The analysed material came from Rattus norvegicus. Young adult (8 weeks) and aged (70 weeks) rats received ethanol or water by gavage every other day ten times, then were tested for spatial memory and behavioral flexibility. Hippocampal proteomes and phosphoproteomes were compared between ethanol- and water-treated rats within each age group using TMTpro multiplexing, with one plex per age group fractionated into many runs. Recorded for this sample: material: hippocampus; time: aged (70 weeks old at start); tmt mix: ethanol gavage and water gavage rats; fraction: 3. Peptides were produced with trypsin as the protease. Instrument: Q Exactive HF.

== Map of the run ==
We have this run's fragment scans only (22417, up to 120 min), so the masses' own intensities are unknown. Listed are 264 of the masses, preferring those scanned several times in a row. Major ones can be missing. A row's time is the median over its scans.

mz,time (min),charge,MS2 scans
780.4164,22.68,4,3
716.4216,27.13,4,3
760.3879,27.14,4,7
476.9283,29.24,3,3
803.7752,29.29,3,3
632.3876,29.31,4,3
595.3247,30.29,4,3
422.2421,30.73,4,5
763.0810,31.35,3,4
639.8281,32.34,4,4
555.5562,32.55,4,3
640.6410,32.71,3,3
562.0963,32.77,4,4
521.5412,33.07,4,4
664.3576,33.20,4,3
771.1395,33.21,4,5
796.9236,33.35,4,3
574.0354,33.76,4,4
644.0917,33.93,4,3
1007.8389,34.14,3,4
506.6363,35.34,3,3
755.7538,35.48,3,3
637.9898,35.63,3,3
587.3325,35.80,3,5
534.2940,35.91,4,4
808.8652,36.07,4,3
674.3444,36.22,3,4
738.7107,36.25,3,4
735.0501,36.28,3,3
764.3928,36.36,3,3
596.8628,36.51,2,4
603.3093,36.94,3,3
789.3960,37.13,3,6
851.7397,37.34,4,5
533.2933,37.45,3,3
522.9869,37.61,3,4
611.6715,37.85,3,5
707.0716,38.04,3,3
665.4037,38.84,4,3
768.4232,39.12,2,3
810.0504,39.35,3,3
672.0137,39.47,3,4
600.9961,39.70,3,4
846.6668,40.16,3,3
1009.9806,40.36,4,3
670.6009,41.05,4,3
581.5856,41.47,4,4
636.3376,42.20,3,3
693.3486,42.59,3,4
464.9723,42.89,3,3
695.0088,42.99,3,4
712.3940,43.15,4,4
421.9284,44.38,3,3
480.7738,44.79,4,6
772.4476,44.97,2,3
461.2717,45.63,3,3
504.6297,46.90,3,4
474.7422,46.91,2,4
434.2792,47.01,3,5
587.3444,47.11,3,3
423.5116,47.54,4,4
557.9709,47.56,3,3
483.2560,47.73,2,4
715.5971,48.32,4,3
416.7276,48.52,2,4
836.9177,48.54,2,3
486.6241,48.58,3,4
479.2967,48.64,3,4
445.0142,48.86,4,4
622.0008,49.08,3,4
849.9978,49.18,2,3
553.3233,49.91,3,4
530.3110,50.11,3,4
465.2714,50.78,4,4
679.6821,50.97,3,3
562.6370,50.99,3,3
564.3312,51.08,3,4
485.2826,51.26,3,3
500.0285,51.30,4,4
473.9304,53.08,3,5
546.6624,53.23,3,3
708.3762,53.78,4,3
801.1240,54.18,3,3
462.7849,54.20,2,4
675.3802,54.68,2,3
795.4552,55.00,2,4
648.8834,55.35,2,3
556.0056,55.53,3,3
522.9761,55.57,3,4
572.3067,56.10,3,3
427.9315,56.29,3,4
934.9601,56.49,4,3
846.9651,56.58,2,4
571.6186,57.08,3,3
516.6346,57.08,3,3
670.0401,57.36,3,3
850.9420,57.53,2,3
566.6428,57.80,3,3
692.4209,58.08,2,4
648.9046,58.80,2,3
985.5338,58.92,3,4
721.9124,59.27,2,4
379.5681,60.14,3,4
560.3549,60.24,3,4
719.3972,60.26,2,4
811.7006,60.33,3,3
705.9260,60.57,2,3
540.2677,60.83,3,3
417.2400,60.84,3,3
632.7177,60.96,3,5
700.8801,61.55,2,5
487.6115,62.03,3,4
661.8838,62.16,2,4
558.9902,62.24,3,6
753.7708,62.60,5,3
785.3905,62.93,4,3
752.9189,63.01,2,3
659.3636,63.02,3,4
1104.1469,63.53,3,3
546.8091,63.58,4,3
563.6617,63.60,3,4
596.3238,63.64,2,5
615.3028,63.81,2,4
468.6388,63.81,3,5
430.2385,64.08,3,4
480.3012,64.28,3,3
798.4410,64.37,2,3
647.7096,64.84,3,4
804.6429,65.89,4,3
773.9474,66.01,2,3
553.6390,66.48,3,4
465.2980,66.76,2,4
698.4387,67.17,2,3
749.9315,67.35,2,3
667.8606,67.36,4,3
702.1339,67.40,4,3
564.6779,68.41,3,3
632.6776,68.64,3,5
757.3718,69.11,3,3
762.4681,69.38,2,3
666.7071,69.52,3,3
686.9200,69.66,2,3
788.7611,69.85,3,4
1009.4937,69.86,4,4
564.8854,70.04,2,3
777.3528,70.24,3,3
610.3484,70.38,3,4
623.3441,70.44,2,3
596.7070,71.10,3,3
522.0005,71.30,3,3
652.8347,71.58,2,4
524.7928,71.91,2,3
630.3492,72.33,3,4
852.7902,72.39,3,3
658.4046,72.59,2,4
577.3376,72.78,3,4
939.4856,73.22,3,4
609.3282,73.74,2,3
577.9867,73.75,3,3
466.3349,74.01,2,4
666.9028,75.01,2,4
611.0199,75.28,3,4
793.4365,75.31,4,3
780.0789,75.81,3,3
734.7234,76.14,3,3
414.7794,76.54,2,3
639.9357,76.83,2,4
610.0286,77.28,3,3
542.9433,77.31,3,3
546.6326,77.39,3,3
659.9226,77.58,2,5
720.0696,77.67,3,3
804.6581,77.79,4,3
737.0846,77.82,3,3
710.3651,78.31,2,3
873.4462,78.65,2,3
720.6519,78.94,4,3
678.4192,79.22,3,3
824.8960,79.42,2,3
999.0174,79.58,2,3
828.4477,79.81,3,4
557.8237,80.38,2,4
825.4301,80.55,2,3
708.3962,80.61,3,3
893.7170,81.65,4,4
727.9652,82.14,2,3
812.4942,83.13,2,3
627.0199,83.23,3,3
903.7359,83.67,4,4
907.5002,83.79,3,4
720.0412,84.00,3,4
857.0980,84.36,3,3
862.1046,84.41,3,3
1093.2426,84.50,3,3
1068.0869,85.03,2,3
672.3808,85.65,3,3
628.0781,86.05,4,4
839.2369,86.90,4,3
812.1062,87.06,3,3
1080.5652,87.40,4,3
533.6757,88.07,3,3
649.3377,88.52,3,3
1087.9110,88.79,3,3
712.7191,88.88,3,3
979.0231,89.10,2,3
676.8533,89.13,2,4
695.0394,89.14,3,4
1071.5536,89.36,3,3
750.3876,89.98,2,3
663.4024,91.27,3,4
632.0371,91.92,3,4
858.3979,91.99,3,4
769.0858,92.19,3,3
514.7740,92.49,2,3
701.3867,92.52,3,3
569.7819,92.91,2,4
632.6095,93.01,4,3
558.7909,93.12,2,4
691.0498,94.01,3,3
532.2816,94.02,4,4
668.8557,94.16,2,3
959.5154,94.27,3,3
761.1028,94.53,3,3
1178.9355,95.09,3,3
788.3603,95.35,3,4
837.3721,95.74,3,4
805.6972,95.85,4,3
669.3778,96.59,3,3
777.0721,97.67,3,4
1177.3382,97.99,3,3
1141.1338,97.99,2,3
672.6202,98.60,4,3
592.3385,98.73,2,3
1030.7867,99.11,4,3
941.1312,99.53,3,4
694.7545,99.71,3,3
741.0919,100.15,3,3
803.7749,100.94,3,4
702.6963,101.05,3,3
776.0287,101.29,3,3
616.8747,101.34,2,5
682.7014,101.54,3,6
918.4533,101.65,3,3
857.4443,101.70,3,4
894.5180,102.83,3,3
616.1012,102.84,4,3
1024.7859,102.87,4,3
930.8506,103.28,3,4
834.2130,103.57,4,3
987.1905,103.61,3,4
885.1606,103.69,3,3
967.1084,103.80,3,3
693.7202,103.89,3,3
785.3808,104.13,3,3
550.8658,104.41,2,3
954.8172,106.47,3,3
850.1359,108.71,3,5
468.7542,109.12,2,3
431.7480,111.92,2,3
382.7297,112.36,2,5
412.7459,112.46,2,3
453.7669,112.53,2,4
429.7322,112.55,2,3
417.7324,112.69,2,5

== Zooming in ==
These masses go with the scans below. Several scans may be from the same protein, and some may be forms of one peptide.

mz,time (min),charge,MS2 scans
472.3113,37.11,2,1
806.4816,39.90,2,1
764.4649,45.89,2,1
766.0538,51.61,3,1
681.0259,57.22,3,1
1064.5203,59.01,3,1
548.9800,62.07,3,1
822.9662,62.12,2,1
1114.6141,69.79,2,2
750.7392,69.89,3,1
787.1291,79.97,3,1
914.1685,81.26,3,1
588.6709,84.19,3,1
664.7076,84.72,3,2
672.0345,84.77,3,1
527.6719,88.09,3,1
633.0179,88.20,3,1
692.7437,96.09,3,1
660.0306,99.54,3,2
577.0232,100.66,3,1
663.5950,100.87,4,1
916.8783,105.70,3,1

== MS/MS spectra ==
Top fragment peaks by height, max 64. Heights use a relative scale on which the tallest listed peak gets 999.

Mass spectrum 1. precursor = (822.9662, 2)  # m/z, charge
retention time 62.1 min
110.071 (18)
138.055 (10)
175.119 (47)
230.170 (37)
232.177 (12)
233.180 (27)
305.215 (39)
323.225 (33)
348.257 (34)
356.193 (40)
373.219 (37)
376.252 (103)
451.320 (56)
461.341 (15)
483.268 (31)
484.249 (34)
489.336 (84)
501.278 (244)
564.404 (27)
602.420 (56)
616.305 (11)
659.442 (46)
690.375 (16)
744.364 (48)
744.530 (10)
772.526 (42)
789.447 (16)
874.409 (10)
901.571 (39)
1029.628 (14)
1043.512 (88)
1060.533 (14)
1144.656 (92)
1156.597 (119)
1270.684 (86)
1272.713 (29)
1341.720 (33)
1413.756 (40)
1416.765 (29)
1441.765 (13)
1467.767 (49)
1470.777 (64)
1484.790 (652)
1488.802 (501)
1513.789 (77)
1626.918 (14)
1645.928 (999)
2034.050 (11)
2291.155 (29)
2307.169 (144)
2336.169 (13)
Suggested sequence: [TMTpro]-AILGLEQDQPTR, 99%
Annotation:
| m/z | ion |
|---|---|
| 175.12 | y_1 |
| 305.22 | intact tag |
| 348.26 | a_1 |
| 356.19 | y_3-NH3 |
| 373.22 | y_3 |
| 376.25 | b_1 |
| 461.34 | a_2 |
| 483.27 | y_4-H2O |
| 484.25 | y_4-NH3 |
| 489.34 | b_2 |
| 501.28 | y_4 |
| 602.42 | b_3 |
| 616.31 | y_5 |
| 659.44 | b_4 |
| 744.36 | y_6 |
| 744.53 | a_5 |
| 772.53 | b_5 |
| 901.57 | b_6 |
| 1029.63 | b_7 |
| 1043.51 | y_9 |
| 1144.66 | b_8 |
| 1156.60 | y_10 |
| 1272.71 | b_9 |

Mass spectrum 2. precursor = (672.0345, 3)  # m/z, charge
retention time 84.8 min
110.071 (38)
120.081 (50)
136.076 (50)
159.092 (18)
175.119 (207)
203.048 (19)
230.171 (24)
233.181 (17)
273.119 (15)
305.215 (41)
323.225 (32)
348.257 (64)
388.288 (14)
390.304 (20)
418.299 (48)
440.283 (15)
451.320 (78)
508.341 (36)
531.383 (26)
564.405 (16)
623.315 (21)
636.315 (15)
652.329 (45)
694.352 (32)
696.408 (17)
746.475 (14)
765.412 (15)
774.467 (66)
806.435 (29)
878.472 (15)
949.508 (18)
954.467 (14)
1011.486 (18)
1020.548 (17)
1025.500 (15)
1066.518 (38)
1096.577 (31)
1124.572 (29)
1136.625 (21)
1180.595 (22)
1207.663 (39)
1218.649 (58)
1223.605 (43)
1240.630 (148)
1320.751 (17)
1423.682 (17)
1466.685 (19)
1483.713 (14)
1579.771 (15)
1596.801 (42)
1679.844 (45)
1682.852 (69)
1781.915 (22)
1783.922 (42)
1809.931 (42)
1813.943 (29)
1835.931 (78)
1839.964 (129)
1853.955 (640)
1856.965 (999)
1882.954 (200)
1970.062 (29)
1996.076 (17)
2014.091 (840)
Suggested sequence: [TMTpro]-IINEPTAAAIAYGLDR plus a sodium ion in place of a proton (+21.982 Da), site not determined, 90%
Annotation:
| m/z | ion |
|---|---|
| 136.08 | immonium Y |
| 175.12 | y_1 |
| 273.12 | y_2-NH3 |
| 305.22 | intact tag |
| 390.30 | a_1 |
| 418.30 | b_1 |
| 531.38 | b_2 |
| 623.32 | y_5 |
| 694.35 | y_6 |
| 878.47 | y_8 |
| 949.51 | y_9 |
| 1020.55 | y_10 |
| 1136.63 | b_8 |
| 1207.66 | b_9 |
| 1218.65 | y_12 |
| 1320.75 | b_10 |
| 1466.69 | y_14-NH3 |
| 1483.71 | y_14 |
| 1579.77 | y_15-NH3 |
| 1596.80 | y_15 |
| 1839.96 | b_15 |
| 2014.09 | precursor |

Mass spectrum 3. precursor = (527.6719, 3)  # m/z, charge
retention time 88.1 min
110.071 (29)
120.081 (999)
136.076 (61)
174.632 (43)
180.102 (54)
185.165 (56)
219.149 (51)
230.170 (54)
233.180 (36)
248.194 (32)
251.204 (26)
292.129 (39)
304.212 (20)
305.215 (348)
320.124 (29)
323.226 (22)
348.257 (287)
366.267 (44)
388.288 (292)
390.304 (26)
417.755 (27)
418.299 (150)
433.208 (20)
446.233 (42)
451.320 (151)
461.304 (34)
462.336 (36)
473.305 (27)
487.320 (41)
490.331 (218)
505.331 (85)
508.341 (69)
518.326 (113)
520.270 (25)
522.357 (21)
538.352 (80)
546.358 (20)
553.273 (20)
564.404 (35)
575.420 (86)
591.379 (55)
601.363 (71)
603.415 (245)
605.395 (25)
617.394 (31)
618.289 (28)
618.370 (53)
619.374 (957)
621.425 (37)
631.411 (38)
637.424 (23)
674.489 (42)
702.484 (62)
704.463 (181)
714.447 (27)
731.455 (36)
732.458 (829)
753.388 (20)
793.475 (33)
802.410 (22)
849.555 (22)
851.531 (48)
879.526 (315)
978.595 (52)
Suggested sequence: unknown

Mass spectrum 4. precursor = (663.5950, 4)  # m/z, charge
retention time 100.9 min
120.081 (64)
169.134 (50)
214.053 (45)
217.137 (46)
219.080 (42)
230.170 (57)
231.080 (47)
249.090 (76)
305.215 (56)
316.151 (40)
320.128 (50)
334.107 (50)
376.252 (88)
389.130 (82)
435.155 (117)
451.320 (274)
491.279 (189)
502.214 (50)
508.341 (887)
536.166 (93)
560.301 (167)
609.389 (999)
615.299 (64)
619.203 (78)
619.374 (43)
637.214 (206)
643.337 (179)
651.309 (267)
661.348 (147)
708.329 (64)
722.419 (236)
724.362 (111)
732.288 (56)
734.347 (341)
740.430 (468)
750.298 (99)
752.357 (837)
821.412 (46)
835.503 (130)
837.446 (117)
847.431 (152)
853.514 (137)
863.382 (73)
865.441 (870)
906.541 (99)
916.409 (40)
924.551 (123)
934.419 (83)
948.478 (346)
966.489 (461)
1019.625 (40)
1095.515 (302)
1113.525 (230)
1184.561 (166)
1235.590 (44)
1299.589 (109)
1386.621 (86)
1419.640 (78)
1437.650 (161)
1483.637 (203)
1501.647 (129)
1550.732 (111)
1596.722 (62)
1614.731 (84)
Suggested sequence: [TMTpro]-ADC[Carbamidomethyl]TITM[Oxidation]ADSDLLALMTGK[TMTpro], 99%
Annotation:
| m/z | ion |
|---|---|
| 219.08 | internal-M[Oxidation]A |
| 231.08 | internal-TM[Oxidation]-H2O |
| 249.09 | internal-TM[Oxidation] |
| 305.22 | intact tag |
| 316.15 | internal-SDL |
| 320.13 | internal-TM[Oxidation]A |
| 334.11 | internal-M[Oxidation]AD |
| 376.25 | b_1 |
| 389.13 | internal-ADSD |
| 435.16 | internal-TM[Oxidation]AD |
| 451.32 | y_1 |
| 491.28 | b_2 |
| 508.34 | y_2 |
| 609.39 | y_3 |
| 651.31 | b_3 |
| 722.42 | y_4-H2O |
| 724.36 | a_4 |
| 734.35 | b_4-H2O |
| 740.43 | y_4 |
| 752.36 | b_4 |
| 835.50 | y_5-H2O |
| 837.45 | a_5 |
| 847.43 | b_5-H2O |
| 853.51 | y_5 |
| 865.44 | b_5 |
| 906.54 | y_6-H2O |
| 924.55 | y_6 |
| 948.48 | b_6-H2O |
| 966.49 | b_6 |
| 1019.63 | y_7-H2O |
| 1095.52 | b_7-H2O |
| 1113.53 | b_7 |
| 1184.56 | b_8 |
| 1235.59 | b_9-CH4SO |
| 1299.59 | b_9 |
| 1386.62 | b_10 |
| 1437.65 | b_11-CH4SO |
| 1483.64 | b_11-H2O |
| 1501.65 | b_11 |
| 1550.73 | b_12-CH4SO |
| 1596.72 | b_12-H2O |
| 1614.73 | b_12 |

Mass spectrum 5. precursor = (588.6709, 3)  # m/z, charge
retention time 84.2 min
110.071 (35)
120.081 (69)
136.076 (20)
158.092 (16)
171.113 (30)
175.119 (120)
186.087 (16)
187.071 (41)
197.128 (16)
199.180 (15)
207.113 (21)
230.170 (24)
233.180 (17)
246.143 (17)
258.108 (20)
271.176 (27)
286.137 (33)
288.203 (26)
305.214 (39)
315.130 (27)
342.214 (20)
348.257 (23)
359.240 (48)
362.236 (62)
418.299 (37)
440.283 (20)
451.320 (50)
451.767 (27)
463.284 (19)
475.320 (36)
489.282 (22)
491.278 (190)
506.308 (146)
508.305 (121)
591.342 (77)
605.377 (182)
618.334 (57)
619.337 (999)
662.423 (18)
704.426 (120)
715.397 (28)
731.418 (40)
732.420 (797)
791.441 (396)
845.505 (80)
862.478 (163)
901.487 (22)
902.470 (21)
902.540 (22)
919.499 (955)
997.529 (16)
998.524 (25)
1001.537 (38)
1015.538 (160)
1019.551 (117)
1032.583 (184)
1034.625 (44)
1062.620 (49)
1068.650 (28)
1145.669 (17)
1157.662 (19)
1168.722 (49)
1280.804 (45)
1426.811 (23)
Suggested sequence: [TMTpro]-GEQLLGAGEVFAIR, 99%
Annotation:
| m/z | ion |
|---|---|
| 120.08 | immonium F |
| 158.09 | y_1-NH3 |
| 171.11 | internal-LG |
| 175.12 | y_1 |
| 186.09 | internal-GAG |
| 187.07 | internal-GE |
| 258.11 | internal-EQ |
| 271.18 | y_2-NH3 |
| 286.14 | internal-GEV |
| 288.20 | y_2 |
| 305.21 | intact tag |
| 315.13 | internal-GAGE |
| 342.21 | y_3-NH3 |
| 359.24 | y_3 |
| 362.24 | b_1 |
| 463.28 | a_2 |
| 489.28 | y_4-NH3 |
| 491.28 | b_2 |
| 506.31 | y_4 |
| 591.34 | a_3 |
| 605.38 | y_5 |
| 619.34 | b_3 |
| 704.43 | a_4 |
| 715.40 | b_4-NH3 |
| 732.42 | b_4 |
| 791.44 | y_7 |
| 845.51 | b_5 |
| 862.48 | y_8 |
| 901.49 | y_9-H2O |
| 902.47 | y_9-NH3 |
| 919.50 | y_9 |
| 1032.58 | y_10 |
| 1145.67 | y_11 |

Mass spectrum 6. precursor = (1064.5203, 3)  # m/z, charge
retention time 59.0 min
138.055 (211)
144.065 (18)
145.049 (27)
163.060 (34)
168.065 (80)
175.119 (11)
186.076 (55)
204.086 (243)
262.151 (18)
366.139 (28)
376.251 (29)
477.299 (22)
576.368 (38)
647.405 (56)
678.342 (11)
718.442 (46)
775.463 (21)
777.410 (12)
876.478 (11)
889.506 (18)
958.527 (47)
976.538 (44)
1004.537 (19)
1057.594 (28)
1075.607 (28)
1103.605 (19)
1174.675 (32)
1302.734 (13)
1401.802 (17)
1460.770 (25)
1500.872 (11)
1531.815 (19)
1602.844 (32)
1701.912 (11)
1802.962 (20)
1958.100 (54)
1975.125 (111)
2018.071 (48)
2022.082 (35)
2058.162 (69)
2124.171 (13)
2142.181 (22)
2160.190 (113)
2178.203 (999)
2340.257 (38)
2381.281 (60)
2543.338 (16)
Suggested sequence: [TMTpro]-ATVAAGNSVVQVVN[Glycan:HexNAc2Hex5]VSR, 90%
Annotation:
| m/z | ion |
|---|---|
| 138.06 | HexNAc fragment oxonium |
| 144.07 | HexNAc fragment oxonium |
| 168.07 | HexNAc-2H2O oxonium |
| 175.12 | y_1 |
| 186.08 | HexNAc-H2O oxonium |
| 204.09 | HexNAc oxonium |
| 262.15 | y_2 |
| 366.14 | HexHexNAc oxonium |
| 376.25 | b_1 |
| 477.30 | b_2 |
| 576.37 | b_3 |
| 647.41 | b_4 |
| 718.44 | b_5 |
| 775.46 | b_6 |
| 889.51 | b_7 |
| 958.53 | b_8-H2O |
| 976.54 | b_8 |
| 1057.59 | b_9-H2O |
| 1075.61 | b_9 |
| 1174.68 | b_10 |
| 1302.73 | b_11 |
| 1401.80 | b_12 |
| 1500.87 | b_13 |
| 1975.13 | Y0 |
| 2178.20 | Y1 |
| 2381.28 | Y2 |
| 2543.34 | Y3 |

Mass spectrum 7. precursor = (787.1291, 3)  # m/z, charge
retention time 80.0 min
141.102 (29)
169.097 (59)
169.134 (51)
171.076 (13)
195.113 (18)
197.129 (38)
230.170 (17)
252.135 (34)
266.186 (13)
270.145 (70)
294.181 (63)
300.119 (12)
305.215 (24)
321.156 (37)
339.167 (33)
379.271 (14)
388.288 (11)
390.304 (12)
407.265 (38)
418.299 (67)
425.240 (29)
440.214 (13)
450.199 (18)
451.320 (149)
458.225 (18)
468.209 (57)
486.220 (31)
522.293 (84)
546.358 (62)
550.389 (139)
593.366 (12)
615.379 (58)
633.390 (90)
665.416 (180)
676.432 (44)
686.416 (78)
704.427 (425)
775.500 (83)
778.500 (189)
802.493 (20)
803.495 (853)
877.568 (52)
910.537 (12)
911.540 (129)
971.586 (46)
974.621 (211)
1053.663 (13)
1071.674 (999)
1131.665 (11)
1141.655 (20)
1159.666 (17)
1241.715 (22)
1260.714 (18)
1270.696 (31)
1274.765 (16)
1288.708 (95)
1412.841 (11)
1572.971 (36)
Suggested sequence: [TMTpro]-LQSAVPATSEPPVLDVK[TMTpro], 99%
Annotation:
| m/z | ion |
|---|---|
| 141.10 | internal-PA-CO |
| 169.10 | internal-PA |
| 169.13 | internal-VP-CO |
| 195.11 | internal-PP |
| 197.13 | internal-VP |
| 252.14 | internal-PAT-H2O |
| 270.15 | internal-PAT |
| 294.18 | internal-PPV |
| 305.22 | intact tag |
| 390.30 | a_1 |
| 407.27 | internal-PPVL |
| 418.30 | b_1 |
| 425.24 | internal-PVLD |
| 451.32 | y_1 |
| 486.22 | internal-PATSE |
| 522.29 | internal-PPVLD |
| 546.36 | b_2 |
| 550.39 | y_2 |
| 615.38 | b_3-H2O |
| 633.39 | b_3 |
| 665.42 | y_3 |
| 676.43 | a_4 |
| 686.42 | b_4-H2O |
| 704.43 | b_4 |
| 775.50 | a_5 |
| 778.50 | y_4 |
| 803.50 | b_5 |
| 877.57 | y_5 |
| 971.59 | b_7 |
| 974.62 | y_6 |
| 1053.66 | y_7-H2O |
| 1071.67 | y_7 |
| 1131.67 | a_9 |
| 1141.66 | b_9-H2O |
| 1159.67 | b_9 |
| 1260.71 | a_10 |
| 1270.70 | b_10-H2O |
| 1288.71 | b_10 |

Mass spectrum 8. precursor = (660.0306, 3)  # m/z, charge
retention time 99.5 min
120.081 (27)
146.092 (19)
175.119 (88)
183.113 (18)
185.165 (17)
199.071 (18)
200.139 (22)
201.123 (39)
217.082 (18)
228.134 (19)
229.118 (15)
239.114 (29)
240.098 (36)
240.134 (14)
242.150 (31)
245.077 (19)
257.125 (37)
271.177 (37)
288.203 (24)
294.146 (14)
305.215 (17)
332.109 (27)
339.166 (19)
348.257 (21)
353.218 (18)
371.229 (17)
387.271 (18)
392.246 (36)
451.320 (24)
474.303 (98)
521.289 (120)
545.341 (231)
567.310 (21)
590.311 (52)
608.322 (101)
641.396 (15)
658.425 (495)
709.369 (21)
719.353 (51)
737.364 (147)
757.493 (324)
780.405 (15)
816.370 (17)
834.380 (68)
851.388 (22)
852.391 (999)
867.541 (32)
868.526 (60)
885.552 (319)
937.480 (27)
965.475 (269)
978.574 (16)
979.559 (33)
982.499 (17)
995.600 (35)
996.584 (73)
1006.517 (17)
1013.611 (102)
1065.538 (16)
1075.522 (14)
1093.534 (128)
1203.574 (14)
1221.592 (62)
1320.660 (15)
Suggested sequence: [TMTpro]-SESEDLQQVIASVLR, 99%
Annotation:
| m/z | ion |
|---|---|
| 175.12 | y_1 |
| 199.07 | internal-ES-H2O |
| 200.14 | internal-QV-CO |
| 201.12 | internal-DL-CO |
| 217.08 | internal-ES |
| 228.13 | internal-QV |
| 229.12 | internal-DL |
| 242.15 | internal-LQ |
| 245.08 | internal-ED |
| 257.13 | internal-QQ |
| 271.18 | y_2-NH3 |
| 288.20 | y_2 |
| 305.22 | intact tag |
| 332.11 | internal-SED |
| 371.23 | internal-VIAS |
| 387.27 | y_3 |
| 392.25 | b_1 |
| 474.30 | y_4 |
| 521.29 | b_2 |
| 545.34 | y_5 |
| 590.31 | b_3-H2O |
| 608.32 | b_3 |
| 641.40 | y_6-NH3 |
| 658.43 | y_6 |
| 709.37 | a_4 |
| 719.35 | b_4-H2O |
| 737.36 | b_4 |
| 757.49 | y_7 |
| 834.38 | b_5-H2O |
| 852.39 | b_5 |
| 867.54 | y_8-H2O |
| 868.53 | y_8-NH3 |
| 885.55 | y_8 |
| 937.48 | a_6 |
| 965.48 | b_6 |
| 995.60 | y_9-H2O |
| 996.58 | y_9-NH3 |
| 1013.61 | y_9 |
| 1065.54 | a_7 |
| 1075.52 | b_7-H2O |
| 1093.53 | b_7 |
| 1203.57 | b_8-H2O |
| 1221.59 | b_8 |
| 1320.66 | b_9 |

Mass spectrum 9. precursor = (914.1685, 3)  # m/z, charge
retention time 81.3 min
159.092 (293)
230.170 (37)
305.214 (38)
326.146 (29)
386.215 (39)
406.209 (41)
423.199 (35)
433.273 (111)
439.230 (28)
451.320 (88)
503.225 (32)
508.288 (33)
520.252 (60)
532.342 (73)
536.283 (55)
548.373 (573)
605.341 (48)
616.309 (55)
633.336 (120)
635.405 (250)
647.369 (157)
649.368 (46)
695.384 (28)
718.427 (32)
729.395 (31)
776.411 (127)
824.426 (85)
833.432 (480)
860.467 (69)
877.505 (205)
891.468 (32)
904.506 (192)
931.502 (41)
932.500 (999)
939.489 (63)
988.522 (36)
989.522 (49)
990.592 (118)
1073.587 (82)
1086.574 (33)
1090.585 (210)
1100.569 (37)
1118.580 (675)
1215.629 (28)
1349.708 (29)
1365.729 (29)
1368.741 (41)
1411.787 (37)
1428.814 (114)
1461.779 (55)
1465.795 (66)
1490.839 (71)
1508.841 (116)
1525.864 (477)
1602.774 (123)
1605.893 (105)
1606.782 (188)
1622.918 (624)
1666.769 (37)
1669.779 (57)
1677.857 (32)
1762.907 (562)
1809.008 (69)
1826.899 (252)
Suggested sequence: [TMTpro]-QVDEGVWPPPNNLLNQSPK[TMTpro], 99%
Annotation:
| m/z | ion |
|---|---|
| 159.09 | immonium W |
| 305.21 | intact tag |
| 326.15 | internal-PNN |
| 406.21 | internal-PPPN |
| 423.20 | internal-PPNN |
| 433.27 | b_1 |
| 439.23 | internal-PNNL |
| 451.32 | y_1 |
| 520.25 | internal-PPPNN |
| 532.34 | b_2 |
| 536.28 | internal-PPNNL |
| 548.37 | y_2 |
| 633.34 | internal-PPPNNL |
| 635.41 | y_3 |
| 647.37 | b_3 |
| 649.37 | internal-PPNNLL |
| 776.41 | b_4 |
| 833.43 | b_5 |
| 877.51 | y_5 |
| 904.51 | a_6 |
| 932.50 | b_6 |
| 990.59 | y_6 |
| 1090.59 | a_7 |
| 1100.57 | b_7-H2O |
| 1118.58 | b_7 |
| 1215.63 | b_8 |
| 1411.79 | y_10-NH3 |
| 1428.81 | y_10 |
| 1508.84 | y_11-NH3 |
| 1525.86 | y_11 |
| 1605.89 | y_12-NH3 |
| 1622.92 | y_12 |
| 1809.01 | y_13 |

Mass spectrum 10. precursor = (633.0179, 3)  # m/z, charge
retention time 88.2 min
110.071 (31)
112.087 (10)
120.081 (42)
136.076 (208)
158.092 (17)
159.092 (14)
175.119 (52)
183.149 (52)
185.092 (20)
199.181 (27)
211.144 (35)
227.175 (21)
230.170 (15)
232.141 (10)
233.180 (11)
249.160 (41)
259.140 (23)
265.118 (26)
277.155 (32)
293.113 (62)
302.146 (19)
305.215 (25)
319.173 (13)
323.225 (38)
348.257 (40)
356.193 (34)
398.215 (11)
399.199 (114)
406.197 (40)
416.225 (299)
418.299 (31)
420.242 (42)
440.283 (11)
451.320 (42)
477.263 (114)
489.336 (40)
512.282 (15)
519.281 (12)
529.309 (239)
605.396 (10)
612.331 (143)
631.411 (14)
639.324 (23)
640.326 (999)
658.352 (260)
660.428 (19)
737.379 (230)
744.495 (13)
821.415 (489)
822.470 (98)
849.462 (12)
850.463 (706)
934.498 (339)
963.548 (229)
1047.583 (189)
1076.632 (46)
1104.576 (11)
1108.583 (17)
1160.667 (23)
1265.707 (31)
Suggested sequence: [TMTpro]-DGYPIILYEIPSGR, 99%
Annotation:
| m/z | ion |
|---|---|
| 112.09 | immonium R-NH3 |
| 136.08 | immonium Y |
| 158.09 | y_1-NH3 |
| 175.12 | y_1 |
| 183.15 | internal-PI-CO |
| 185.09 | internal-PS |
| 199.18 | internal-II-CO |
| 211.14 | internal-PI |
| 227.18 | internal-II |
| 232.14 | y_2 |
| 249.16 | internal-LY-CO |
| 265.12 | internal-YE-CO |
| 277.16 | internal-LY |
| 293.11 | internal-YE |
| 302.15 | y_3-NH3 |
| 305.22 | intact tag |
| 319.17 | y_3 |
| 398.22 | y_4-H2O |
| 399.20 | y_4-NH3 |
| 406.20 | internal-LYE |
| 416.23 | y_4 |
| 420.24 | b_1 |
| 477.26 | b_2 |
| 512.28 | y_5-NH3 |
| 519.28 | internal-ILYE |
| 529.31 | y_5 |
| 612.33 | a_3 |
| 640.33 | b_3 |
| 658.35 | y_6 |
| 737.38 | b_4 |
| 821.42 | y_7 |
| 822.47 | a_5 |
| 850.46 | b_5 |
| 934.50 | y_8 |
| 963.55 | b_6 |
| 1047.58 | y_9 |
| 1076.63 | b_7 |
| 1160.67 | y_10 |

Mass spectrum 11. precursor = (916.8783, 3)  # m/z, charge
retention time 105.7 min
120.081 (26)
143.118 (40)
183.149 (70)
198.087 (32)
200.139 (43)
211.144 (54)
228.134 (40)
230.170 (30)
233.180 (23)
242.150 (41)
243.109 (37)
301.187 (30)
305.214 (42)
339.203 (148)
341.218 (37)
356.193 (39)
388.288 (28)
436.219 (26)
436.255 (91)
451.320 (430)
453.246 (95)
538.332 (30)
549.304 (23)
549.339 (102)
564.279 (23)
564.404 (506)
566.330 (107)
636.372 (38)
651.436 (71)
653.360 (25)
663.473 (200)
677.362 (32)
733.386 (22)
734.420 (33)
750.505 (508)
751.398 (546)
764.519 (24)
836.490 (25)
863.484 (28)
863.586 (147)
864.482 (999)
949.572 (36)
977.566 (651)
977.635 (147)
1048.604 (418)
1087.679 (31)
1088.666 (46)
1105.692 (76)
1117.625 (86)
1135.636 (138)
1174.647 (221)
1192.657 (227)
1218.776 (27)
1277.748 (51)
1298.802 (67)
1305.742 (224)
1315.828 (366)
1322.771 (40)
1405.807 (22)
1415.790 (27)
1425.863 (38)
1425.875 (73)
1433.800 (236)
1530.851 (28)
Suggested sequence: [TMTpro]-MISDLIASGIQPLQNLSVLK[TMTpro], 99%
Annotation:
| m/z | ion |
|---|---|
| 183.15 | internal-PL-CO |
| 200.14 | internal-NL-CO |
| 211.14 | internal-PL |
| 228.13 | internal-NL |
| 242.15 | internal-IQ |
| 243.11 | internal-QN |
| 305.21 | intact tag |
| 339.20 | internal-IQP |
| 356.19 | internal-LQN |
| 436.26 | b_1 |
| 451.32 | y_1 |
| 453.25 | internal-PLQN |
| 549.34 | b_2 |
| 564.40 | y_2 |
| 566.33 | internal-PLQNL |
| 636.37 | b_3 |
| 653.36 | internal-PLQNLS |
| 663.47 | y_3 |
| 733.39 | b_4-H2O |
| 750.51 | y_4 |
| 751.40 | b_4 |
| 836.49 | a_5 |
| 863.59 | y_5 |
| 864.48 | b_5 |
| 949.57 | a_6 |
| 977.57 | b_6 |
| 977.64 | y_6 |
| 1048.60 | b_7 |
| 1087.68 | y_7-H2O |
| 1088.67 | y_7-NH3 |
| 1105.69 | y_7 |
| 1117.63 | b_8-H2O |
| 1135.64 | b_8 |
| 1174.65 | b_9-H2O |
| 1192.66 | b_9 |
| 1218.78 | y_8 |
| 1277.75 | a_10 |
| 1298.80 | y_9-NH3 |
| 1305.74 | b_10 |
| 1315.83 | y_9 |
| 1405.81 | a_11 |
| 1415.79 | b_11-H2O |
| 1425.88 | y_10-H2O |
| 1433.80 | b_11 |
| 1530.85 | b_12 |

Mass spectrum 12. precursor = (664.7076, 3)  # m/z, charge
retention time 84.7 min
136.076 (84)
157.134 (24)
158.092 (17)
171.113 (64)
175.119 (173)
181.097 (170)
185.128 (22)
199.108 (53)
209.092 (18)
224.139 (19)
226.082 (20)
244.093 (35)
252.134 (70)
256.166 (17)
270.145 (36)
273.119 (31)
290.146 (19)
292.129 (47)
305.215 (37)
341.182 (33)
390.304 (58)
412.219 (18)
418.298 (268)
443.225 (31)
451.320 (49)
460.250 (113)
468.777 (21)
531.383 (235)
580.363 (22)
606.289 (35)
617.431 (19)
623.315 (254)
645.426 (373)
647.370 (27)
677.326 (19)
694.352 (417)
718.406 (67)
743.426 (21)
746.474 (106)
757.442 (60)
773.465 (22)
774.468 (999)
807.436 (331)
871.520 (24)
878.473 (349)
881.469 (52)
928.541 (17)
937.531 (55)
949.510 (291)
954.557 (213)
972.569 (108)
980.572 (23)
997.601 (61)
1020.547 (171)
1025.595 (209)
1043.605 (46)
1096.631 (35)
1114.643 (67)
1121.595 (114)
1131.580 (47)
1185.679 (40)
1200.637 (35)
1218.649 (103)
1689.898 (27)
Compared with scan 2, this peptide measures about 21.98 Da lighter. The peaks in common include that scan's b_2, y_1, y_5, y_6, y_8, y_9, y_10 and y_12. Moved by the same mass: scan 2's b_8 to 1114.64, b_9 to 1185.68.
Suggested sequence: [TMTpro]-IINEPTAAAIAYGLDR, 99%
Annotation:
| m/z | ion |
|---|---|
| 136.08 | immonium Y |
| 157.13 | internal-AI-CO |
| 158.09 | y_1-NH3 |
| 171.11 | internal-GL |
| 175.12 | y_1 |
| 181.10 | internal-PT-H2O |
| 185.13 | internal-AI |
| 199.11 | internal-PT |
| 226.08 | internal-NE-H2O |
| 244.09 | internal-NE |
| 252.13 | internal-PTA-H2O |
| 256.17 | internal-AAI |
| 270.15 | internal-PTA |
| 273.12 | y_2-NH3 |
| 290.15 | y_2 |
| 292.13 | internal-AYG |
| 305.22 | intact tag |
| 341.18 | internal-PTAA |
| 390.30 | a_1 |
| 412.22 | internal-PTAAA |
| 418.30 | b_1 |
| 443.23 | y_4-NH3 |
| 460.25 | y_4 |
| 531.38 | b_2 |
| 606.29 | y_5-NH3 |
| 617.43 | a_3 |
| 623.32 | y_5 |
| 645.43 | b_3 |
| 677.33 | y_6-NH3 |
| 694.35 | y_6 |
| 746.47 | a_4 |
| 757.44 | b_4-NH3 |
| 774.47 | b_4 |
| 807.44 | y_7 |
| 871.52 | b_5 |
| 878.47 | y_8 |
| 949.51 | y_9 |
| 954.56 | b_6-H2O |
| 972.57 | b_6 |
| 1020.55 | y_10 |
| 1025.60 | b_7-H2O |
| 1043.61 | b_7 |
| 1096.63 | b_8-H2O |
| 1114.64 | b_8 |
| 1121.60 | y_11 |
| 1185.68 | b_9 |
| 1200.64 | y_12-H2O |
| 1218.65 | y_12 |

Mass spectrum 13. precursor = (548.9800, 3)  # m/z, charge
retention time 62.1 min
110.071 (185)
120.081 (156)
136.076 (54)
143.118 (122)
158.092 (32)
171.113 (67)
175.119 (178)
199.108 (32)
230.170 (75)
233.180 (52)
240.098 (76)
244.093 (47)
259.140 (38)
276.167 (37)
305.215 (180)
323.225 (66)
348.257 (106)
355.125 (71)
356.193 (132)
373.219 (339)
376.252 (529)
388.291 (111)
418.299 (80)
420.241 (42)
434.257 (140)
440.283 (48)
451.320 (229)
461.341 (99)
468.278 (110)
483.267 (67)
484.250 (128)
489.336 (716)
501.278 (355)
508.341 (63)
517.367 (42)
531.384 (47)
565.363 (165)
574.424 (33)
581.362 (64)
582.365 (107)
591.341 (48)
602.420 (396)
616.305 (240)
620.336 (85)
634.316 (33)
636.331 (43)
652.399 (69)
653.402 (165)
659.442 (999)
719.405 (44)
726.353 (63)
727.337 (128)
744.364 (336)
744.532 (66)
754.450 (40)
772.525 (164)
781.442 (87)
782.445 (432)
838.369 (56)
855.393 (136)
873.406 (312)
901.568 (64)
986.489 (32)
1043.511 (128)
Same neutral mass as scan 1, at another charge and at about the same time. The peaks in common include scan 1's b_5, b_6, y_1, y_3, y_4, y_5, y_6 and y_9.
Suggested sequence: [TMTpro]-AILGLEQDQPTR, 99%
Annotation:
| m/z | ion |
|---|---|
| 143.12 | internal-LG-CO |
| 158.09 | y_1-NH3 |
| 171.11 | internal-LG |
| 175.12 | y_1 |
| 199.11 | internal-PT |
| 244.09 | internal-QD |
| 259.14 | y_2-NH3 |
| 276.17 | y_2 |
| 305.22 | intact tag |
| 348.26 | a_1 |
| 356.19 | y_3-NH3 |
| 373.22 | y_3 |
| 376.25 | b_1 |
| 461.34 | a_2 |
| 483.27 | y_4-H2O |
| 484.25 | y_4-NH3 |
| 489.34 | b_2 |
| 501.28 | y_4 |
| 574.42 | a_3 |
| 602.42 | b_3 |
| 616.31 | y_5 |
| 659.44 | b_4 |
| 726.35 | y_6-H2O |
| 727.34 | y_6-NH3 |
| 744.36 | y_6 |
| 744.53 | a_5 |
| 772.53 | b_5 |
| 855.39 | y_7-H2O |
| 873.41 | y_7 |
| 901.57 | b_6 |
| 986.49 | y_8 |
| 1043.51 | y_9 |

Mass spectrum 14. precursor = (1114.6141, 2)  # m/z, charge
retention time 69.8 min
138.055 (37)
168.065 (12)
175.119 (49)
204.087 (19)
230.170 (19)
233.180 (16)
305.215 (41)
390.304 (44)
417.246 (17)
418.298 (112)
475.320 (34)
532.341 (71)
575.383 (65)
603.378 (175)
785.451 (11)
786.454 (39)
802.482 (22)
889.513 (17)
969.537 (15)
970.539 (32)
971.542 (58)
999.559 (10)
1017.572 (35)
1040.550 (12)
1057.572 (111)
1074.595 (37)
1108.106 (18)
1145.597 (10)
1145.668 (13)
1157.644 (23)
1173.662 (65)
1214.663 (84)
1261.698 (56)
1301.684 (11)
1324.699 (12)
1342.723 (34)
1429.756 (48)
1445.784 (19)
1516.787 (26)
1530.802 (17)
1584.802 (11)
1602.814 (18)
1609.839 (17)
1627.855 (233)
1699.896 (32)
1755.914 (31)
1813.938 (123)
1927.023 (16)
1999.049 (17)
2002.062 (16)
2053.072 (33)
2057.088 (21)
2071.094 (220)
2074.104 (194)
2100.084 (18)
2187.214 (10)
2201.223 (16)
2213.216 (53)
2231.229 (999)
Suggested sequence: [TMTpro]-LGGAPTSQGVSPSPSAILER, 90%
Annotation:
| m/z | ion |
|---|---|
| 175.12 | y_1 |
| 305.22 | intact tag |
| 390.30 | a_1 |
| 417.25 | y_3 |
| 418.30 | b_1 |
| 475.32 | b_2 |
| 532.34 | b_3 |
| 575.38 | a_4 |
| 603.38 | b_4 |
| 785.45 | y_7 |
| 969.54 | y_9 |
| 1609.84 | b_15-H2O |
| 1627.86 | b_15 |

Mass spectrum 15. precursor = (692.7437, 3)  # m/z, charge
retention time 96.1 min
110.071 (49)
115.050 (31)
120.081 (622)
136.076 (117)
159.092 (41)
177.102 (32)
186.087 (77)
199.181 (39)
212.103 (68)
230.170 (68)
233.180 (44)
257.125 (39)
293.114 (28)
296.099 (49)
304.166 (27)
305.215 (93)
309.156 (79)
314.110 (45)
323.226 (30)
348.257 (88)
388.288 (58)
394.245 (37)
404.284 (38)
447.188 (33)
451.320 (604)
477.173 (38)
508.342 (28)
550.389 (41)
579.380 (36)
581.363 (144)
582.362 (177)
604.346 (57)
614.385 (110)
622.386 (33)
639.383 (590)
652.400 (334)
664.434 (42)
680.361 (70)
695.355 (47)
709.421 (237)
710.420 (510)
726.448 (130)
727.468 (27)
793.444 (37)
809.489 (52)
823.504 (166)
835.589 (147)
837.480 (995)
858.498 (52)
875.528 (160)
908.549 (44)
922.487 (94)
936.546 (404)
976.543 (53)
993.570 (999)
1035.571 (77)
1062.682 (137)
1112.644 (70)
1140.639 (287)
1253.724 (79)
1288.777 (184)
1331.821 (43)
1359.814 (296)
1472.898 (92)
Suggested sequence: [TMTpro]-LYAGQVGFLIAGMK[TMTpro], 99%
Annotation:
| m/z | ion |
|---|---|
| 120.08 | immonium F |
| 136.08 | immonium Y |
| 186.09 | internal-GQ |
| 257.13 | internal-AGQ |
| 304.17 | internal-VGF |
| 305.22 | intact tag |
| 451.32 | y_1 |
| 581.36 | b_2 |
| 582.36 | y_2 |
| 639.38 | y_3 |
| 652.40 | b_3 |
| 709.42 | b_4 |
| 710.42 | y_4 |
| 809.49 | a_5 |
| 823.50 | y_5 |
| 837.48 | b_5 |
| 908.55 | a_6 |
| 936.55 | b_6 |
| 976.54 | b_7-NH3 |
| 993.57 | b_7 |
| 1112.64 | a_8 |
| 1140.64 | b_8 |
| 1253.72 | b_9 |
Another precursor seems to contribute: [TMTpro]-MMQINLTGFLNGK[TMTpro], 3+, precursor 692.39. Ions: y_2 508.34, y_3 622.39, b_3 695.36, b_5 922.49, b_6 1035.57

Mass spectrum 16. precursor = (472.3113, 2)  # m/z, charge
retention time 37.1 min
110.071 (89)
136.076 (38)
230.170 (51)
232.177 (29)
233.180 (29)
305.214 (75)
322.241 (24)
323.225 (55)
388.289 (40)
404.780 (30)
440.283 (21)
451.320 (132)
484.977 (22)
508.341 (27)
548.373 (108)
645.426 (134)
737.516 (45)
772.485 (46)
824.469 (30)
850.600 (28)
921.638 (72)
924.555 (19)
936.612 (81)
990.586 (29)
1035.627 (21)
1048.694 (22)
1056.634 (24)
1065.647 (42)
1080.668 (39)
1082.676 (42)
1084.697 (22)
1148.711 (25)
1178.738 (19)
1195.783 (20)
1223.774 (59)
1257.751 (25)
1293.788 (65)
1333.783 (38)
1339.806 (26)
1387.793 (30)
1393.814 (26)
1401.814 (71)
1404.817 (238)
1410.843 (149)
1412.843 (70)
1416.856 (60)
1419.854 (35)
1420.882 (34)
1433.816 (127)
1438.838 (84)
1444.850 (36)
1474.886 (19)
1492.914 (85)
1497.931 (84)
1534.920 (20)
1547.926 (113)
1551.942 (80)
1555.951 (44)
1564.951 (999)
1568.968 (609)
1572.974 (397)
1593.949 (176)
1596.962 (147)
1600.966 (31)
Suggested sequence: no reliable match

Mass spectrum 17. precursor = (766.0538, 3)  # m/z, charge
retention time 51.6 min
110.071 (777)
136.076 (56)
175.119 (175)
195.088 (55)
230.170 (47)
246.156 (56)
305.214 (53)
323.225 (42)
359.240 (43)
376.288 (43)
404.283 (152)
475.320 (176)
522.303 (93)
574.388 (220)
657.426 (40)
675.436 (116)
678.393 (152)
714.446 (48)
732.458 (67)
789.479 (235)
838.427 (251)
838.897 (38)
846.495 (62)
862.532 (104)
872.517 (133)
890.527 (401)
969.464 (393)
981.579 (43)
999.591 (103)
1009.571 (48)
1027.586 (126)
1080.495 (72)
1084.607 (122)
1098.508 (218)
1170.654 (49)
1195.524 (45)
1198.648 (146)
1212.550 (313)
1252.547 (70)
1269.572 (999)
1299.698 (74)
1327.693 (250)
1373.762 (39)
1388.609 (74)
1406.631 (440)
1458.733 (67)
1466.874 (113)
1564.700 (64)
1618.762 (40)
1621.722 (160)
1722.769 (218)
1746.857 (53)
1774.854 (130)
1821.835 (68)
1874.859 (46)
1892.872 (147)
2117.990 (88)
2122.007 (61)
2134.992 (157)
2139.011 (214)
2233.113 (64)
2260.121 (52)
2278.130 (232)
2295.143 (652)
Suggested sequence: [TMTpro]-VAVTGGTHGNEMC[Carbamidomethyl]GVYLAR, 99%
Annotation:
| m/z | ion |
|---|---|
| 110.07 | immonium H |
| 136.08 | immonium Y |
| 175.12 | y_1 |
| 195.09 | internal-HG |
| 246.16 | y_2 |
| 305.21 | intact tag |
| 359.24 | y_3 |
| 376.29 | a_1 |
| 404.28 | b_1 |
| 475.32 | b_2 |
| 522.30 | y_4 |
| 574.39 | b_3 |
| 657.43 | b_4-H2O |
| 675.44 | b_4 |
| 678.39 | y_6 |
| 714.45 | b_5-H2O |
| 732.46 | b_5 |
| 789.48 | b_6 |
| 838.43 | y_7 |
| 862.53 | a_7 |
| 872.52 | b_7-H2O |
| 890.53 | b_7 |
| 969.46 | y_8 |
| 999.59 | a_8 |
| 1009.57 | b_8-H2O |
| 1027.59 | b_8 |
| 1080.50 | y_9-H2O |
| 1084.61 | b_9 |
| 1098.51 | y_9 |
| 1170.65 | a_10 |
| 1195.52 | y_10-NH3 |
| 1198.65 | b_10 |
| 1212.55 | y_10 |
| 1252.55 | y_11-NH3 |
| 1269.57 | y_11 |
| 1299.70 | a_11 |
| 1327.69 | b_11 |
| 1388.61 | y_12-H2O |
| 1406.63 | y_12 |
| 1458.73 | b_12 |
| 1564.70 | y_14 |
| 1618.76 | b_13 |
| 1621.72 | y_15 |
| 1722.77 | y_16 |
| 1746.86 | a_15 |
| 1774.85 | b_15 |
| 1821.84 | y_17 |
| 1874.86 | y_18-H2O |
| 1892.87 | y_18 |

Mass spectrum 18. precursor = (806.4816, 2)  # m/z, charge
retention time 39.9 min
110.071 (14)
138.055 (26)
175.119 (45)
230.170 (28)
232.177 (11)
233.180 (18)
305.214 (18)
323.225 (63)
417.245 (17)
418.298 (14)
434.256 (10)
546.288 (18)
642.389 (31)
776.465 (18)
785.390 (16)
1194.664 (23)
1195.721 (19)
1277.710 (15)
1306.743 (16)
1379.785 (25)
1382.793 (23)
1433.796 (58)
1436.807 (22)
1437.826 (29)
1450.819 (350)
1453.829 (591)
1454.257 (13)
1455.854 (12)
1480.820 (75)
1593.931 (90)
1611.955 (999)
Suggested sequence: [TMTpro]-LSK[TMTpro]EEIER, 90%
Annotation:
| m/z | ion |
|---|---|
| 175.12 | y_1 |
| 305.21 | intact tag |
| 417.25 | y_3 |
| 418.30 | b_1 |
| 546.29 | y_4 |
| 1194.66 | y_7 |
| 1195.72 | b_5 |
| 1611.96 | precursor |

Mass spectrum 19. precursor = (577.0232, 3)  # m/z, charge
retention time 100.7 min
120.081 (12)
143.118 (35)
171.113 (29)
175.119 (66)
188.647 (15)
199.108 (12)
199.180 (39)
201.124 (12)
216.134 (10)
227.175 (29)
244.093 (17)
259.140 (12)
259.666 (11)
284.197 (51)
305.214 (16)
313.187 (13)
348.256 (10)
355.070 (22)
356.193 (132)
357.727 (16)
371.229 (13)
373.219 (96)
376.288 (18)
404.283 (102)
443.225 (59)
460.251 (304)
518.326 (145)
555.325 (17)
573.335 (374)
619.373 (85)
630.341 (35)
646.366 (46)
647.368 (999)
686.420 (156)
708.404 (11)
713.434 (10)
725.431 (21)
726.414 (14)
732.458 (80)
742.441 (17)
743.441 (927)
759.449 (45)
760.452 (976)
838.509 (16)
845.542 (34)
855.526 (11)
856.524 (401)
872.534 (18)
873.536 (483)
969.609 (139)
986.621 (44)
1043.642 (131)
Suggested sequence: [TMTpro]-VNELLLGILSPTR, 99%
Annotation:
| m/z | ion |
|---|---|
| 143.12 | internal-LG-CO |
| 171.11 | internal-LG |
| 175.12 | y_1 |
| 199.11 | internal-PT |
| 199.18 | internal-LL-CO |
| 201.12 | internal-LS |
| 227.18 | internal-LL |
| 244.09 | internal-NE |
| 259.14 | y_2-NH3 |
| 284.20 | internal-LLG |
| 305.21 | intact tag |
| 356.19 | y_3-NH3 |
| 371.23 | internal-GILS |
| 373.22 | y_3 |
| 376.29 | a_1 |
| 404.28 | b_1 |
| 443.23 | y_4-NH3 |
| 460.25 | y_4 |
| 518.33 | b_2 |
| 555.33 | y_5-H2O |
| 573.34 | y_5 |
| 619.37 | a_3 |
| 630.34 | b_3-NH3 |
| 647.37 | b_3 |
| 686.42 | y_6 |
| 725.43 | y_7-H2O |
| 726.41 | y_7-NH3 |
| 732.46 | a_4 |
| 742.44 | b_4-H2O |
| 743.44 | y_7 |
| 760.45 | b_4 |
| 838.51 | y_8-H2O |
| 845.54 | a_5 |
| 855.53 | b_5-H2O |
| 856.52 | y_8 |
| 873.54 | b_5 |
| 969.61 | y_9 |
| 986.62 | b_6 |
| 1043.64 | b_7 |

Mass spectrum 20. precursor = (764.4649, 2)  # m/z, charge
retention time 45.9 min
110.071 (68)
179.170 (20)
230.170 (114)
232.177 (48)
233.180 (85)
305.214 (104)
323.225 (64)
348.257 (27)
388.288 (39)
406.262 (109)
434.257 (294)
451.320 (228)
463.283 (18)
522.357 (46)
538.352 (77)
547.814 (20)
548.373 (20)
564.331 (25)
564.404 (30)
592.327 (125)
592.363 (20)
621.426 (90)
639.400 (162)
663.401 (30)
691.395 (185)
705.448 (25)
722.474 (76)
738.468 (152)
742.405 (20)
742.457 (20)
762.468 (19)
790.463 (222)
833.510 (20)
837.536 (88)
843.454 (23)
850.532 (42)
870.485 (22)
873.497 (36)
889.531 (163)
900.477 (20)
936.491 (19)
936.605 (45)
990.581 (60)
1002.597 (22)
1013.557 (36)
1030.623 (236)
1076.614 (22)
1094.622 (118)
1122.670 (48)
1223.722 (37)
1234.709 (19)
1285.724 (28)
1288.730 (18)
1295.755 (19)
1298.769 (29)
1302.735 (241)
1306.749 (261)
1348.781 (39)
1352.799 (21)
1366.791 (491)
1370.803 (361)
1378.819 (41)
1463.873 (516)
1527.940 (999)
Suggested sequence: [TMTpro]-TGEVVVTSK[TMTpro], 99%
Annotation:
| m/z | ion |
|---|---|
| 305.21 | intact tag |
| 406.26 | b_1 |
| 451.32 | y_1 |
| 463.28 | b_2 |
| 538.35 | y_2 |
| 564.33 | a_3 |
| 592.33 | b_3 |
| 639.40 | y_3 |
| 663.40 | a_4 |
| 691.40 | b_4 |
| 738.47 | y_4 |
| 762.47 | a_5 |
| 790.46 | b_5 |
| 837.54 | y_5 |
| 889.53 | b_6 |
| 936.61 | y_6 |
| 990.58 | b_7 |
| 1122.67 | y_8 |

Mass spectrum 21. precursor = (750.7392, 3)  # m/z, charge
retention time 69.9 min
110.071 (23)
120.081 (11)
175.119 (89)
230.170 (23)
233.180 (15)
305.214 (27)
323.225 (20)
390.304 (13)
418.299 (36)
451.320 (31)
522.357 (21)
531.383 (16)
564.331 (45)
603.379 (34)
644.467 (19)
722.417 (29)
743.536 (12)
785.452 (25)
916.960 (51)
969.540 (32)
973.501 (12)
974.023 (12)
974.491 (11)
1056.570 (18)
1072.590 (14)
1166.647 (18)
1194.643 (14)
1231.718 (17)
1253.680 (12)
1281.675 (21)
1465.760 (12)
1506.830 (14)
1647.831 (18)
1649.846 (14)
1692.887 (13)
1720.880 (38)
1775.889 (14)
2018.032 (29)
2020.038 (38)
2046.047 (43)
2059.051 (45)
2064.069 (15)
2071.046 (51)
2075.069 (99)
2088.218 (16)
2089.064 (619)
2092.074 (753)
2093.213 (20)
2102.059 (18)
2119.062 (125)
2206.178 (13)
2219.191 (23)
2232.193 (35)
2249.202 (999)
Suggested sequence: not identified

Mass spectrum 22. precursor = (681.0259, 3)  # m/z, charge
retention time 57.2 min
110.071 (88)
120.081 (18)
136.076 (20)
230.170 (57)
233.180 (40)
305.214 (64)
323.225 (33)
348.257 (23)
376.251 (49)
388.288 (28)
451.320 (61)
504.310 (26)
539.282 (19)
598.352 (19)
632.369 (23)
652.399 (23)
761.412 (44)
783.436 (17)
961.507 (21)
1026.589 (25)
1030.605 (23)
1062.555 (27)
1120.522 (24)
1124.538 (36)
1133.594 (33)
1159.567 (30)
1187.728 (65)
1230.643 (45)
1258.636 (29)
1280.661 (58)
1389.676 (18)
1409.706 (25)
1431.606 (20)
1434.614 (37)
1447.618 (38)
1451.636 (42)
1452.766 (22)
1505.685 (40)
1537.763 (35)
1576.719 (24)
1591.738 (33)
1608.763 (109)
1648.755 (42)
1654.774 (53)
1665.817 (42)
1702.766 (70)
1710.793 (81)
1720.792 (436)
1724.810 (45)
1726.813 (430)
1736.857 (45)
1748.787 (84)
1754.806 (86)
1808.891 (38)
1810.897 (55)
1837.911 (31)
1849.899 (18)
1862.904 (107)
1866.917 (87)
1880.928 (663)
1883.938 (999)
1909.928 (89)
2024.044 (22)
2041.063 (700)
Suggested sequence: none found

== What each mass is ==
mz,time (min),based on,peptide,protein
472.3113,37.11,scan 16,unknown,-
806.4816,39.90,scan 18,[TMTpro]-LSK[TMTpro]EEIER,Hspa1b (or a close relative)
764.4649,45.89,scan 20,[TMTpro]-TGEVVVTSK[TMTpro],Srcin1
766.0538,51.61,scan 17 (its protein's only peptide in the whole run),[TMTpro]-VAVTGGTHGNEMC[Carbamidomethyl]GVYLAR,Acy3 (rests on one peptide)
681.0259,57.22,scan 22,unknown,-
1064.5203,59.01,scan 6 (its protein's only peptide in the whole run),[TMTpro]-ATVAAGNSVVQVVN[Glycan:HexNAc2Hex5]VSR,KIAA1549 homolog (D3Z9D0) (rests on one peptide)
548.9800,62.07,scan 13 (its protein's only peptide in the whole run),[TMTpro]-AILGLEQDQPTR,Zpr1 (rests on one peptide)
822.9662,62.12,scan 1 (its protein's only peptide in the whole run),[TMTpro]-AILGLEQDQPTR,Zpr1 (rests on one peptide)
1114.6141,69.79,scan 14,[TMTpro]-LGGAPTSQGVSPSPSAILER,Srcin1
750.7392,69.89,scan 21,unknown,-
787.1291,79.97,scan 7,[TMTpro]-LQSAVPATSEPPVLDVK[TMTpro],Uqcrfs1
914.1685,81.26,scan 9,[TMTpro]-QVDEGVWPPPNNLLNQSPK[TMTpro],Srcin1
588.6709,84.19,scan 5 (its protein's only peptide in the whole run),[TMTpro]-GEQLLGAGEVFAIR,Nisch (rests on one peptide)
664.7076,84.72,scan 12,[TMTpro]-IINEPTAAAIAYGLDR,Hspa1b
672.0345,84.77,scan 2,"[TMTpro]-IINEPTAAAIAYGLDR and a sodium ion in place of a proton (+21.982 Da), position not fixed by the fragments",Hspa1b
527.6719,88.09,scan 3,unknown,-
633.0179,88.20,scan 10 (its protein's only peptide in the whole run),[TMTpro]-DGYPIILYEIPSGR,Ahi1 (rests on one peptide)
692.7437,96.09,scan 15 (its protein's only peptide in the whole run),[TMTpro]-LYAGQVGFLIAGMK[TMTpro],Guf1 (rests on one peptide)
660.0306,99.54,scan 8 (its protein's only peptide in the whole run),[TMTpro]-SESEDLQQVIASVLR,Apc (rests on one peptide)
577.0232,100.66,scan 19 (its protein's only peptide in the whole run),[TMTpro]-VNELLLGILSPTR,Zer1 (rests on one peptide)
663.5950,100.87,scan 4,[TMTpro]-ADC[Carbamidomethyl]TITM[Oxidation]ADSDLLALMTGK[TMTpro],Scp2
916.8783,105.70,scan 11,[TMTpro]-MISDLIASGIQPLQNLSVLK[TMTpro],Gstz1

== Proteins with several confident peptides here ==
- Scans 2, 12 and 18: 2 peptides of Heat shock 70 kDa protein 1B (Hspa1b, P0DMW1). These scans cover residues 172-187 and 510-517 of its 641 residues. 1 of the peptides could also come from a close relative.
- Scans 9, 14 and 20: 3 peptides of SRC kinase signaling inhibitor 1 (Srcin1, A0A8I6AKG9). These scans cover residues 420-439, 895-913 and 1091-1099 of its 1291 residues.